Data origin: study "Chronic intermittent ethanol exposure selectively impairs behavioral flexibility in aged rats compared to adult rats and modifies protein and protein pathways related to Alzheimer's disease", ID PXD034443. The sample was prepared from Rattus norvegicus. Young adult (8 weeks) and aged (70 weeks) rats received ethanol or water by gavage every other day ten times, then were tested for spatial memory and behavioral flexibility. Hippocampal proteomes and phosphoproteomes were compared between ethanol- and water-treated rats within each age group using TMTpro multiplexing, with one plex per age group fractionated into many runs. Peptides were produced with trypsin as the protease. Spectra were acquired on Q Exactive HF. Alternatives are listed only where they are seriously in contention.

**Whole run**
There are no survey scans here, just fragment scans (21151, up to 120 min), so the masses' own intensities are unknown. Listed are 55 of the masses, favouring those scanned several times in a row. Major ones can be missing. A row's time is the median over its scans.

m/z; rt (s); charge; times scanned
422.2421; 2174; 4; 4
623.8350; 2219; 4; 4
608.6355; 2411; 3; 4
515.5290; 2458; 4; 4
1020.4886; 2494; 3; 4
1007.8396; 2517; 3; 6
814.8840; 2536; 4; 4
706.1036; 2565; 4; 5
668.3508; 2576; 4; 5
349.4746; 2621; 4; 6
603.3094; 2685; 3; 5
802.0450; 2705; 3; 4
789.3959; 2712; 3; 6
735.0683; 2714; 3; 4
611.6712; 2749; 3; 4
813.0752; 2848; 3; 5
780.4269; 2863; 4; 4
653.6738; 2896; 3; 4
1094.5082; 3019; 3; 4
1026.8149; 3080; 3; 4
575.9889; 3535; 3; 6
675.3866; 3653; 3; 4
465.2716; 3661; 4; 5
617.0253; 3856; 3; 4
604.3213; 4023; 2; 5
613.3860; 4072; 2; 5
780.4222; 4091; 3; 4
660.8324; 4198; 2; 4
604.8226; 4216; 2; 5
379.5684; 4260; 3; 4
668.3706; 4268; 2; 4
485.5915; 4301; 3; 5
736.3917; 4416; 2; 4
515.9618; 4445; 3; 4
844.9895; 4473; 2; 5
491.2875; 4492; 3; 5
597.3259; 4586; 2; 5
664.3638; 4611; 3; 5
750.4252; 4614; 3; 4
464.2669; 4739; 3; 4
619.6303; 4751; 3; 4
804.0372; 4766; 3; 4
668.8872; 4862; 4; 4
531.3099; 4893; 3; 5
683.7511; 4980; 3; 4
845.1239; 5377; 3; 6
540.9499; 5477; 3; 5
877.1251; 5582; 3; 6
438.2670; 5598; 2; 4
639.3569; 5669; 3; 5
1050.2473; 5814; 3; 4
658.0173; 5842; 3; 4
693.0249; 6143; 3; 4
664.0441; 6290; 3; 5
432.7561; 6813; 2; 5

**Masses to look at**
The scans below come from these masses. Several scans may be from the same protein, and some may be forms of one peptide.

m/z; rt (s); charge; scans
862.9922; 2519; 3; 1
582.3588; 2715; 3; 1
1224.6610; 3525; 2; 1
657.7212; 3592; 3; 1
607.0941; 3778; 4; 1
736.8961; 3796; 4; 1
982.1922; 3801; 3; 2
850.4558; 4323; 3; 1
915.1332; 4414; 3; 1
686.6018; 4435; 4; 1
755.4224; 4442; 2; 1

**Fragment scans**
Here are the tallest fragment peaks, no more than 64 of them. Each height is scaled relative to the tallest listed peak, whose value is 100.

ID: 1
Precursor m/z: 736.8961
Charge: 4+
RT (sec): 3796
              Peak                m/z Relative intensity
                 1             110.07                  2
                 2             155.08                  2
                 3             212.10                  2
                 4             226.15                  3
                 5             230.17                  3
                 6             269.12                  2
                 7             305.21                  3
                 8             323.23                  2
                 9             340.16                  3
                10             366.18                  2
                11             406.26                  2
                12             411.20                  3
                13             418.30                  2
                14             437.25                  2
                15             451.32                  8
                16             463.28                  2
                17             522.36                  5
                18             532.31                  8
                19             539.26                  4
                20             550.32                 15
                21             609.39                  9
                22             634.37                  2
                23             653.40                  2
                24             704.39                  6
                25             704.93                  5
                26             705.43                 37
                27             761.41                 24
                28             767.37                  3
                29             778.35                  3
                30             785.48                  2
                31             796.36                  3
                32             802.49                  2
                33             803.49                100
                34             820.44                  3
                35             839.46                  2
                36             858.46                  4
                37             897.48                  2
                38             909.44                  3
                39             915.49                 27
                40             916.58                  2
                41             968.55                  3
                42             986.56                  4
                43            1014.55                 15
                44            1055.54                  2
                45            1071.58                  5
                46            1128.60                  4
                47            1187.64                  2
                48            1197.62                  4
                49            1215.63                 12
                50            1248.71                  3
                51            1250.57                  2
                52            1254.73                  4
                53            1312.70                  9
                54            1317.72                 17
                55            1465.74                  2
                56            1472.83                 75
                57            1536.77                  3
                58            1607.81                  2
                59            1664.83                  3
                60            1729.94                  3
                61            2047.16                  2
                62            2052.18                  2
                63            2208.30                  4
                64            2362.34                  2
Peak assignments: 451.32 is y1 +K(tmtpro), 522.36 is y2 +A, 609.39 is y3 +S, 803.49 is y5 +PP, 916.58 is y6 +L, 1729.94 is y17, 406.26 is b1 +(tmtpro)-T, 463.28 is b2 +G, 550.32 is b3 +S, 704.39 is b5 +PG, 761.41 is b6 +G, 858.46 is b7 +P, 915.49 is b8 +G, 1014.55 is b9 +V, 1071.58 is b10 +G, 1128.60 is b11 +G, 1215.63 is b12 +S, 785.48 is y5-H2O, 532.31 is b3-H2O, 897.48 is b8-H2O, 1197.62 is b12-H2O, 1465.74 is b16-H2O, 1536.77 is b17-H2O, 1607.81 is b18-H2O, 1664.83 is b19-H2O, 986.56 is a9, 1187.64 is a12, 155.08 is internal PG, 212.10 is internal PGG, 269.12 is internal GGPG, 340.16 is internal PGGGA, 366.18 is internal PGGPG, 411.20 is internal PGGGAA, 305.21 is tag ion
Ranking:
1. (tmtpro)-TGSPGGPGVGGSPGGGAAGASTSLPPSAK(tmtpro): 0.99

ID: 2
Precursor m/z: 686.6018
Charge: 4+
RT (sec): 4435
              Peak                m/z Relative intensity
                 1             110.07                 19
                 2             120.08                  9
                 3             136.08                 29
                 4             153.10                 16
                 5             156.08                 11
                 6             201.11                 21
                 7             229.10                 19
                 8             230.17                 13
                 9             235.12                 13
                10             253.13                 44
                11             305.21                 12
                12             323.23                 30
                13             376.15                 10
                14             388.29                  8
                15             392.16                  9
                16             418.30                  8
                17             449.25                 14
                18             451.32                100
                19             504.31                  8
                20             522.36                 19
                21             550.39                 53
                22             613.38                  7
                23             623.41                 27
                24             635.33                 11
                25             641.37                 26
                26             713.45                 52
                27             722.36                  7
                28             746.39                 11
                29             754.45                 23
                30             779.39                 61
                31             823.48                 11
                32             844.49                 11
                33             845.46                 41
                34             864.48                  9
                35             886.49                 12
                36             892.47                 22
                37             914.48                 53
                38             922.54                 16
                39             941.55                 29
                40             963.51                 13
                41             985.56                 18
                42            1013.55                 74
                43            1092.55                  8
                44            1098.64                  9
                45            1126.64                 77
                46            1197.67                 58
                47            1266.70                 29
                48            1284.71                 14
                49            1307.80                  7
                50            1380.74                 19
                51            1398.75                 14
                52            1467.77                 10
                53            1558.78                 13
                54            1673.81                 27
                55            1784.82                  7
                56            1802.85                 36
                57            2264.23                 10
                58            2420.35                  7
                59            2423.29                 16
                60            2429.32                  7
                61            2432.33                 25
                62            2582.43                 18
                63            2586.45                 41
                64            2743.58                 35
Peak assignments: 451.32 is y1 +K(tmtpro), 550.39 is y2 +V, 713.45 is y3 +Y, 844.49 is y4 +M, 941.55 is y5 +P, 504.31 is b2 +(tmtpro)-QA, 641.37 is b3 +H, 754.45 is b4 +L, 914.48 is b5 +C(cam), 1013.55 is b6 +V, 1126.64 is b7 +L, 1197.67 is b8 +A, 1284.71 is b9 +S, 1398.75 is b10 +N, 1558.78 is b11 +C(cam), 1673.81 is b12 +D, 1802.85 is b13 +E, 1266.70 is b9-H2O, 1380.74 is b10-H2O, 613.38 is a3, 886.49 is a5, 985.56 is a6, 1098.64 is a7, 201.11 is internal PM-CO, 229.10 is internal PM, 392.16 is internal PMY, 110.07 is Imm-H, 136.08 is Imm-Y, 305.21 is tag ion
Ranking:
1. (tmtpro)-QAHLC(cam)VLASNC(cam)DEPMYVK(tmtpro): 0.99

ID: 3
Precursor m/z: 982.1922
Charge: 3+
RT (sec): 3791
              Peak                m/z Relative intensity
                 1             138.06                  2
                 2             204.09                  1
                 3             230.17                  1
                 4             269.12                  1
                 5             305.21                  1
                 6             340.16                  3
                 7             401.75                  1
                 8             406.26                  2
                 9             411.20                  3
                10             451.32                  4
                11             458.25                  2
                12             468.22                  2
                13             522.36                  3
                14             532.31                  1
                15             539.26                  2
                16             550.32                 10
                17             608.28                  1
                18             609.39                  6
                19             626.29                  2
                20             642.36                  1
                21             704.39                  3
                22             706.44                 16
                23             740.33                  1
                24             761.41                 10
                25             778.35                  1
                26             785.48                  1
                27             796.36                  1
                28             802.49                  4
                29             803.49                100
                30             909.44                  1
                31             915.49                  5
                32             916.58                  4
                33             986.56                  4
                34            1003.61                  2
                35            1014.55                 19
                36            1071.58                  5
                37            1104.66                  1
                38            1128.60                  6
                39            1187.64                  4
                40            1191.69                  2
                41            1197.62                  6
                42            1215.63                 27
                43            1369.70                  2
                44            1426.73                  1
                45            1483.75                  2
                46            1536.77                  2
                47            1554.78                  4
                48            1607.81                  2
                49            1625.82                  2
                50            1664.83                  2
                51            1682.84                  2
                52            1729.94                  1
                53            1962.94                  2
The same neutral mass as scan 1, at another charge and at about the same time. Shared peaks include scan 1's b11, b12, y1, y2, y3, y5, y6 and y17.
Peak assignments: 451.32 is y1 +K(tmtpro), 522.36 is y2 +A, 609.39 is y3 +S, 706.44 is y4 +P, 803.49 is y5 +P, 916.58 is y6 +L, 1003.61 is y7 +S, 1104.66 is y8 +T, 1191.69 is y9 +S, 1729.94 is y17, 406.26 is b1 +(tmtpro)-T, 550.32 is b3 +GS, 704.39 is b5 +PG, 761.41 is b6 +G, 915.49 is b8 +PG, 1014.55 is b9 +V, 1071.58 is b10 +G, 1128.60 is b11 +G, 1215.63 is b12 +S, 1369.70 is b14 +PG, 1426.73 is b15 +G, 1483.75 is b16 +G, 1554.78 is b17 +A, 1625.82 is b18 +A, 1682.84 is b19 +G, 785.48 is y5-H2O, 532.31 is b3-H2O, 1197.62 is b12-H2O, 1536.77 is b17-H2O, 1607.81 is b18-H2O, 1664.83 is b19-H2O, 986.56 is a9, 1187.64 is a12, 269.12 is internal GGPG, 340.16 is internal PGGGA, 411.20 is internal PGGGAA, 305.21 is tag ion
Ranking:
1. (tmtpro)-TGSPGGPGVGGSPGGGAAGASTSLPPSAK(tmtpro): 0.99

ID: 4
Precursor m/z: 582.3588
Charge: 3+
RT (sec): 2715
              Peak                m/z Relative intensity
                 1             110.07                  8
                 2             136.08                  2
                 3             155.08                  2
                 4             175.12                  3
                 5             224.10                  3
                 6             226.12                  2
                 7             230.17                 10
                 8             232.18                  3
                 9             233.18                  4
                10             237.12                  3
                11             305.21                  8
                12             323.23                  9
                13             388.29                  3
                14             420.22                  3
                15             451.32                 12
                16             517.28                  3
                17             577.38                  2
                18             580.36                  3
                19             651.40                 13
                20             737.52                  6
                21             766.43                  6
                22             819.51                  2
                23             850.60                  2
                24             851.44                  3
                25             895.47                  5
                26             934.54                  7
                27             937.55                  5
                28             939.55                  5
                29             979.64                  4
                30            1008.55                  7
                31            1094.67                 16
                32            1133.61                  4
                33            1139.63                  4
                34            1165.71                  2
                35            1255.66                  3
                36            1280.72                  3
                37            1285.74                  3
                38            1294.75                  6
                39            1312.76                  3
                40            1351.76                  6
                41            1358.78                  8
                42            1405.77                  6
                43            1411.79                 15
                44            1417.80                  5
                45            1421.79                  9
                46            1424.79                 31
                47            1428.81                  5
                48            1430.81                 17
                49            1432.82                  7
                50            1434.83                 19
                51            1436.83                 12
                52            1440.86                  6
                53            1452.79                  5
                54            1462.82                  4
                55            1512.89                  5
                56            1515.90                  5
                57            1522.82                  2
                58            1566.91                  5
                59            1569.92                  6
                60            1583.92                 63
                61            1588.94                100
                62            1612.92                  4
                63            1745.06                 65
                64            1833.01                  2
Peak assignments: 451.32 is y1 +K(tmtpro), 580.36 is y2 +E, 651.40 is y3 +A, 766.43 is y4 +D, 895.47 is y5 +E, 1008.55 is y6 +L, 737.52 is b1 +(tmtpro)-K(tmtpro), 850.60 is b2 +L, 979.64 is b3 +E, 1094.67 is b4 +D, 1165.71 is b5 +A, 1294.75 is b6 +E, 1745.06 is p, 305.21 is tag ion
Ranking:
1. (tmtpro)-K(tmtpro)LEDAEK(tmtpro): 0.90

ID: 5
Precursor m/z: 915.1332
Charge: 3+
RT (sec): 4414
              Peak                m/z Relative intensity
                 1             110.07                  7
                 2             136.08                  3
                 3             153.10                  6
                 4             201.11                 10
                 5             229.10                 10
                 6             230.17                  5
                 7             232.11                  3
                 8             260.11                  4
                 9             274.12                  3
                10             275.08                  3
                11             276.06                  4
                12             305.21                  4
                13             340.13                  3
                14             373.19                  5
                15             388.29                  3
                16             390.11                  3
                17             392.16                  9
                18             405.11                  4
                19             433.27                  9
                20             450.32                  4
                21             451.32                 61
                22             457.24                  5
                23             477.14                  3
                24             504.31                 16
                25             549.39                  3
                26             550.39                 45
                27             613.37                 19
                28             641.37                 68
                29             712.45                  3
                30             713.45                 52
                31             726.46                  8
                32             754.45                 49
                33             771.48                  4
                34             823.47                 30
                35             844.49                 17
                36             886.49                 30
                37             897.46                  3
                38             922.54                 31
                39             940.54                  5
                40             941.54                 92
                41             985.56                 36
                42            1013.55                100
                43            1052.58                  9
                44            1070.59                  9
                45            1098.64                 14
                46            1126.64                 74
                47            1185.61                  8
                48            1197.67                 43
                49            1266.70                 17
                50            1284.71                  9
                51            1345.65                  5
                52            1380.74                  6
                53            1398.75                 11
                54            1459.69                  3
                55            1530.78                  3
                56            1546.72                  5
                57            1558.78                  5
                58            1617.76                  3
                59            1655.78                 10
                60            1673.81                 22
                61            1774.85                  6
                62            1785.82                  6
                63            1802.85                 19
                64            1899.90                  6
The same neutral mass as scan 2, in a different charge state and at about the same time. Recurring here: that scan's b11, b12, b13, y1, y2, y3, y4 and y5.
Peak assignments: 451.32 is y1 +K(tmtpro), 550.39 is y2 +V, 713.45 is y3 +Y, 844.49 is y4 +M, 941.54 is y5 +P, 1070.59 is y6 +E, 1185.61 is y7 +D, 1345.65 is y8 +C(cam), 1459.69 is y9 +N, 1546.72 is y10 +S, 1617.76 is y11 +A, 433.27 is b1 +(tmtpro)-Q, 504.31 is b2 +A, 641.37 is b3 +H, 754.45 is b4 +L, 1013.55 is b6 +C(cam)V, 1126.64 is b7 +L, 1197.67 is b8 +A, 1284.71 is b9 +S, 1398.75 is b10 +N, 1558.78 is b11 +C(cam), 1673.81 is b12 +D, 1802.85 is b13 +E, 1899.90 is b14 +P, 1052.58 is y6-H2O, 897.46 is b5-NH3, 1266.70 is b9-H2O, 1380.74 is b10-H2O, 1785.82 is b13-NH3, 613.37 is a3, 726.46 is a4, 985.56 is a6, 1098.64 is a7, 1530.78 is a11, 1774.85 is a13, 201.11 is internal PM-CO, 229.10 is internal PM, 232.11 is internal C(cam)V-CO, 260.11 is internal C(cam)V, 274.12 is internal LC(cam), 275.08 is internal NC(cam), 276.06 is internal C(cam)D, 373.19 is internal LC(cam)V, 390.11 is internal NC(cam)D, 392.16 is internal PMY, 405.11 is internal C(cam)DE, 477.14 is internal SNC(cam)D, 110.07 is Imm-H, 136.08 is Imm-Y, 305.21 is tag ion
Ranking:
1. (tmtpro)-QAHLC(cam)VLASNC(cam)DEPMYVK(tmtpro): 0.99

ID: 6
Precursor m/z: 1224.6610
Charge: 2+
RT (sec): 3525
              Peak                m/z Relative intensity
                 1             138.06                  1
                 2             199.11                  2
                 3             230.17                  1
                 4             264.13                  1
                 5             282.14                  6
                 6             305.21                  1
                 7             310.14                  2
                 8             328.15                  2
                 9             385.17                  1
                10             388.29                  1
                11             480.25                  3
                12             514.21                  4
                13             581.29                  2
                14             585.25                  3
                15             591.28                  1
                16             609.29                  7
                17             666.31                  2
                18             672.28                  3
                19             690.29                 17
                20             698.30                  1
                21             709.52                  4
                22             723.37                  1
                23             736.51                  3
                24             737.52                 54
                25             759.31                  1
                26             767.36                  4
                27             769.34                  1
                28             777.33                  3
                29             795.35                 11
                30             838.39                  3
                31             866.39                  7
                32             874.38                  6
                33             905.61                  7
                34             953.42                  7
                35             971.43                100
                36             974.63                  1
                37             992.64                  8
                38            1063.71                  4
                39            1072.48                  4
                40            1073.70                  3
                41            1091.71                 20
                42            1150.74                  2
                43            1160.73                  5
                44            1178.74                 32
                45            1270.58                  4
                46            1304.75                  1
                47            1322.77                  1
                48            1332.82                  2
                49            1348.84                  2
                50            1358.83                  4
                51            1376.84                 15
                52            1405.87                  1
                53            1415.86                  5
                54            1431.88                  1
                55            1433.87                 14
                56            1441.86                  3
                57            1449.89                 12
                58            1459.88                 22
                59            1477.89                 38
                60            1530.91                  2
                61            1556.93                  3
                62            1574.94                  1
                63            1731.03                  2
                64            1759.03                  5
Peak assignments: 690.29 is y7, 777.33 is y8 +S, 874.38 is y9 +P, 971.43 is y10 +P, 1072.48 is y11 +T, 1270.58 is y13 +PT, 737.52 is b1 +(tmtpro)-K(tmtpro), 905.61 is b3 +PA, 992.64 is b4 +S, 1091.71 is b5 +V, 1178.74 is b6 +S, 1376.84 is b8 +PT, 1477.89 is b9 +T, 1574.94 is b10 +P, 1759.03 is b12 +PS, 672.28 is y7-H2O, 759.31 is y8-H2O, 953.42 is y10-H2O, 974.63 is b4-H2O, 1073.70 is b5-H2O, 1160.73 is b6-H2O, 1358.83 is b8-H2O, 1459.88 is b9-H2O, 1556.93 is b10-H2O, 709.52 is a1, 1063.71 is a5, 1150.74 is a6, 1348.84 is a8, 1449.89 is a9, 1731.03 is a12, 199.11 is internal PT, 264.13 is internal PPS-H2O, 282.14 is internal PPS, 310.14 is internal PTE-H2O, 328.15 is internal PTE, 385.17 is internal PTEG, 480.25 is internal PPSPT, 514.21 is internal PTEGE, 581.29 is internal PTTPPS, 585.25 is internal PTEGEA, 609.29 is internal PPSPTE, 305.21 is tag ion
Ranking:
1. (tmtpro)-K(tmtpro)PASVSPTTPPSPTEGEAS: 0.99

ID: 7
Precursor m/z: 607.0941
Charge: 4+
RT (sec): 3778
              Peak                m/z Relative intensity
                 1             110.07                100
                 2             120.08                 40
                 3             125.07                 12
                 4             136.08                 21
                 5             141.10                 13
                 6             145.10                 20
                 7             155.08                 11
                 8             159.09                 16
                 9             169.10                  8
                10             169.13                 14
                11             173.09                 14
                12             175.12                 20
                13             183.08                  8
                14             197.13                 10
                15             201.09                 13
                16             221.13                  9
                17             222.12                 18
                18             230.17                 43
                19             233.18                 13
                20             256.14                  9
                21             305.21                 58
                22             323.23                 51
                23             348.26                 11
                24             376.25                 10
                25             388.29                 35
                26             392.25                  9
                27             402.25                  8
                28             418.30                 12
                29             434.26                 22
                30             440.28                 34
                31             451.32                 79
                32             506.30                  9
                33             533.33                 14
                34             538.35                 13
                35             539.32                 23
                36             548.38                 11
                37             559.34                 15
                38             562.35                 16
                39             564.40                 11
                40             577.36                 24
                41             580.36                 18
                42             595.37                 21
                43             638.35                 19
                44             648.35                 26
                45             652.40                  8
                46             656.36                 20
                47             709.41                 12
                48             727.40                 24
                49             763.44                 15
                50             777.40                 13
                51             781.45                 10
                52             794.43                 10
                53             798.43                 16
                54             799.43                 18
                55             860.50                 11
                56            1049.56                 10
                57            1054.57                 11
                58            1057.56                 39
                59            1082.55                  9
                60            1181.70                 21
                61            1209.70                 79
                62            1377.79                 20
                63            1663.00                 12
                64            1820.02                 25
Peak assignments: no ion series assigned
Ranking: unidentified

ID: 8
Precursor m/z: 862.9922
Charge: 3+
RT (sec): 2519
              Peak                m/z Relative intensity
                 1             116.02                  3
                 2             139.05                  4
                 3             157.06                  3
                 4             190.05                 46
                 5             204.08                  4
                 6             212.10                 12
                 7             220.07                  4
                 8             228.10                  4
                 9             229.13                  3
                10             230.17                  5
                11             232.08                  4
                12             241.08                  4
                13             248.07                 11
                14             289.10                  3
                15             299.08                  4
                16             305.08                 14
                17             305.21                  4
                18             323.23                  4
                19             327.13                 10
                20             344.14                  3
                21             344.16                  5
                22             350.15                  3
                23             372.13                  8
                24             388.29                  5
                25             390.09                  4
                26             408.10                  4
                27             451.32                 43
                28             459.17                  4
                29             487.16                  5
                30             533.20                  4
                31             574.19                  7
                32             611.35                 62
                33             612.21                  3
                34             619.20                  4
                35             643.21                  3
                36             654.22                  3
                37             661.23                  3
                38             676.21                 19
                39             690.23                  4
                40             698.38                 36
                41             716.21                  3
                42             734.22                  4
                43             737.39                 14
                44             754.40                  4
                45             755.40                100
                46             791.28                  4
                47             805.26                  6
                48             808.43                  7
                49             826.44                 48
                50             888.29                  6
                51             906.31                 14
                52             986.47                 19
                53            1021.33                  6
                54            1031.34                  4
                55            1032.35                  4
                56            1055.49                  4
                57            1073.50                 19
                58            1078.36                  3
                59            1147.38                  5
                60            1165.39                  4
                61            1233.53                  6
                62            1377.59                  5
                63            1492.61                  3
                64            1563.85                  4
Peak assignments: 451.32 is y1 +K(tmtpro), 611.35 is y2 +C(cam), 698.38 is y3 +S, 755.40 is y4 +G, 826.44 is y5 +A, 986.47 is y6 +C(cam), 1073.50 is y7 +S, 1233.53 is y8 +C(cam), 1377.59 is y10 +GS, 1492.61 is y11 +D, 190.05 is b1 +(ac)-M(ox), 305.08 is b2 +D, 676.21 is b5 +PNC(cam), 737.39 is y4-H2O, 808.43 is y5-H2O, 1055.49 is y7-H2O, 241.08 is b2-CH4SO, 612.21 is b5-CH4SO, 204.08 is internal C(cam)A-CO, 212.10 is internal PN, 220.07 is internal C(cam)S-CO, 232.08 is internal C(cam)A, 248.07 is internal C(cam)S, 289.10 is internal C(cam)AG, 327.13 is internal DPN, 372.13 is internal PNC(cam), 390.09 is internal C(cam)SC(cam)-H2O, 408.10 is internal C(cam)SC(cam), 459.17 is internal PNC(cam)S, 487.16 is internal DPNC(cam), 619.20 is internal PNC(cam)SC(cam), 690.23 is internal PNC(cam)SC(cam)A, 305.21 is tag ion
Ranking:
1. (ac)-M(ox)DPNC(cam)SC(cam)ATDGSC(cam)SC(cam)AGSC(cam)K(tmtpro): 0.99

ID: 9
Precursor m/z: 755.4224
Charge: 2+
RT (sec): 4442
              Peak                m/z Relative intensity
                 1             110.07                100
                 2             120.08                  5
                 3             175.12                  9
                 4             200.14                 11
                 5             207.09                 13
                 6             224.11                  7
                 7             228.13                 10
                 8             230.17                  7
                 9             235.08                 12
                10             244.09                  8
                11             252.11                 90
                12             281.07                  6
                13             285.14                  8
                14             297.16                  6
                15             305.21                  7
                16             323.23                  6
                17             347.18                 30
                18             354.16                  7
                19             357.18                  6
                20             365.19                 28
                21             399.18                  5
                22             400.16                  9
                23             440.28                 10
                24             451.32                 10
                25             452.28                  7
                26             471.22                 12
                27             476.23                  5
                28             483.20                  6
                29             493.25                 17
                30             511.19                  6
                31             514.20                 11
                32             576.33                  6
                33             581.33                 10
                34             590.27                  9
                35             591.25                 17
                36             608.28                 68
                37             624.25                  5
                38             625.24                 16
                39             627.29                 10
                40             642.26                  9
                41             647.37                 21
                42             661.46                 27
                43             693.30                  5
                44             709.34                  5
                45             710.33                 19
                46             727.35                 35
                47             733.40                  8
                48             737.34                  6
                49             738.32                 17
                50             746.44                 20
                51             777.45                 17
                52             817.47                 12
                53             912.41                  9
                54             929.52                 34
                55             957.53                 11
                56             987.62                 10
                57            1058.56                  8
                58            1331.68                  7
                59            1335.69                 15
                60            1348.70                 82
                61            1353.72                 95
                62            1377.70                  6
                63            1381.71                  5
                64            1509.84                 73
Peak assignments: 175.12 is y1 +R, 733.40 is y6, 929.52 is y8 +PV, 1058.56 is y9 +E, 452.28 is b1 +(tmtpro)-F, 581.33 is b2 +E, 777.45 is b4 +PV, 1509.84 is p, 120.08 is Imm-F, 305.21 is tag ion
Ranking:
1. (tmtpro)-FEPVPAQYVR: 0.90

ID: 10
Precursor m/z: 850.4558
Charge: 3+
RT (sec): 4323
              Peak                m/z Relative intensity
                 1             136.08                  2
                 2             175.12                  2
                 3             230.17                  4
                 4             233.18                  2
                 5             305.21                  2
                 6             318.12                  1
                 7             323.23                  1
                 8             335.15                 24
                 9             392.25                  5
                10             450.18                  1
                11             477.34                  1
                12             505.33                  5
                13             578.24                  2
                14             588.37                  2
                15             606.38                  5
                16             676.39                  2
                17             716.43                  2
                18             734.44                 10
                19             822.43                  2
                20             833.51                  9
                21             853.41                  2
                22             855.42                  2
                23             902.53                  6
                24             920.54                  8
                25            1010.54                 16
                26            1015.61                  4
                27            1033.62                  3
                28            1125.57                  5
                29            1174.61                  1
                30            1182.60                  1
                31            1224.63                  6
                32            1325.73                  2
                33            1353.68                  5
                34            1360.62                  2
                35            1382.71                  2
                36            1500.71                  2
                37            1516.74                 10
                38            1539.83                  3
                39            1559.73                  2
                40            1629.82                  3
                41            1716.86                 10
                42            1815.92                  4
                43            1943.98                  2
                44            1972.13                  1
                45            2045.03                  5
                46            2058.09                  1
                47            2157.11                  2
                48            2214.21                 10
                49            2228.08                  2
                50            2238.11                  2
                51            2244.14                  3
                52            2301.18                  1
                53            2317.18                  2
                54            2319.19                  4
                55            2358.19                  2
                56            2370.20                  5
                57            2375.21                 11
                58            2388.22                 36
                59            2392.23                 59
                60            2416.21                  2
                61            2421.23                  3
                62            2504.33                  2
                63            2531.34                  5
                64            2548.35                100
Peak assignments: 175.12 is y1 +R, 335.15 is y2 +C(cam), 450.18 is y3 +D, 578.24 is y4 +Q, 1010.54 is y5 +K(tmtpro), 1125.57 is y6 +D, 1224.63 is y7 +V, 1353.68 is y8 +E, 1516.74 is y9 +Y, 1629.82 is y10 +I, 1716.86 is y11 +S, 1815.92 is y12 +V, 1943.98 is y13 +Q, 2045.03 is y14 +T, 392.25 is b1 +(tmtpro)-S, 505.33 is b2 +I, 606.38 is b3 +T, 734.44 is b4 +Q, 833.51 is b5 +V, 920.54 is b6 +S, 1033.62 is b7 +I, 1325.73 is b9 +YE, 1539.83 is b11 +VD, 1972.13 is b12 +K(tmtpro), 318.12 is y2-NH3, 588.37 is b3-H2O, 716.43 is b4-H2O, 902.53 is b6-H2O, 1015.61 is b7-H2O, 477.34 is a2, 676.39 is internal DK(tmtpro)Q, 136.08 is Imm-Y, 305.21 is tag ion
Ranking:
1. (tmtpro)-SITQVSIYEVDK(tmtpro)QDC(cam)R: 0.99

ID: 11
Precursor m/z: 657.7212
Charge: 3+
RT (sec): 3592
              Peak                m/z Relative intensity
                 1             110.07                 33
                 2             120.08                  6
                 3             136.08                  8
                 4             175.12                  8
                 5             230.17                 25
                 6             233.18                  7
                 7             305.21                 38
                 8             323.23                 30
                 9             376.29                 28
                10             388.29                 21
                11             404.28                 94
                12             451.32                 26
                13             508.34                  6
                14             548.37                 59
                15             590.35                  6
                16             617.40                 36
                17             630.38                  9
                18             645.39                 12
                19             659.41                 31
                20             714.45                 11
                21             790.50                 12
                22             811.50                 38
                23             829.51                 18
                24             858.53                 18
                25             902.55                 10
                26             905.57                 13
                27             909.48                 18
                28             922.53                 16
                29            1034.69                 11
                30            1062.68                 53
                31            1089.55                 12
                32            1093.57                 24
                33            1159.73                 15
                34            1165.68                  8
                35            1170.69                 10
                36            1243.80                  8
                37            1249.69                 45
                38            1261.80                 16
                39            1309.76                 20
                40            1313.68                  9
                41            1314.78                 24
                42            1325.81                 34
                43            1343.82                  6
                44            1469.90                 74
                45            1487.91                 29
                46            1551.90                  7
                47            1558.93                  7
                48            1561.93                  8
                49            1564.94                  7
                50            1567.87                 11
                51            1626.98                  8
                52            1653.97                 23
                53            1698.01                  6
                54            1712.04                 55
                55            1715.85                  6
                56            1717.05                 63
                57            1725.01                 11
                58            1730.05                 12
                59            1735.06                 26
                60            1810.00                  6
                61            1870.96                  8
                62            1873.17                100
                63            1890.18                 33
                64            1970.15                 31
Peak assignments: 451.32 is y1 +K(tmtpro), 548.37 is y2 +P, 909.48 is y5 +PPS(ph), 1567.87 is y8 +PEK(tmtpro), 404.28 is b1 +(tmtpro)-V, 630.38 is b3 +PE, 1062.68 is b4 +K(tmtpro), 1159.73 is b5 +P, 617.40 is y3-H3PO4, 714.45 is y4-H3PO4, 811.50 is y5-H3PO4, 1243.80 is y6-H3PO4, 1469.90 is y8-H3PO4, 1325.81 is b7-H3PO4, 376.29 is a1, 1034.69 is a4, 659.41 is internal PEK(tmtpro), 305.21 is tag ion
Ranking:
1. (tmtpro)-VPEK(tmtpro)PPS(ph)PK(tmtpro): 0.99

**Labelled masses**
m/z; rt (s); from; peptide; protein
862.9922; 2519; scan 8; (ac)-M(ox)DPNC(cam)SC(cam)ATDGSC(cam)SC(cam)AGSC(cam)K(tmtpro); Mt2
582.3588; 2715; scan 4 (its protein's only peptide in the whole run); (tmtpro)-K(tmtpro)LEDAEK(tmtpro); Slc4a10 (rests on one peptide)
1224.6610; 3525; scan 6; (tmtpro)-K(tmtpro)PASVSPTTPPSPTEGEAS; Dync1li1
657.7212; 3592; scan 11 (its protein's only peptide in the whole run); (tmtpro)-VPEK(tmtpro)PPS(ph)PK(tmtpro); Jph1 (rests on one peptide)
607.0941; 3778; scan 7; unknown; -
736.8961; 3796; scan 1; (tmtpro)-TGSPGGPGVGGSPGGGAAGASTSLPPSAK(tmtpro); Dync1li1
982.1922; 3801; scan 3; (tmtpro)-TGSPGGPGVGGSPGGGAAGASTSLPPSAK(tmtpro); Dync1li1
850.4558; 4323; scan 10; (tmtpro)-SITQVSIYEVDK(tmtpro)QDC(cam)R; Arpc1a
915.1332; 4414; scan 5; (tmtpro)-QAHLC(cam)VLASNC(cam)DEPMYVK(tmtpro); Rps12
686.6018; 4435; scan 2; (tmtpro)-QAHLC(cam)VLASNC(cam)DEPMYVK(tmtpro); Rps12
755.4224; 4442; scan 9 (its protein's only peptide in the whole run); (tmtpro)-FEPVPAQYVR; Nrp2 (rests on one peptide)

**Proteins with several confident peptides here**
- Scans 1, 3 and 6: 2 peptides of Cytoplasmic dynein 1 light intermediate chain 1 (Dync1li1, Q9QXU8). These scans cover residues 456-484 and 505-523 of its 523 residues.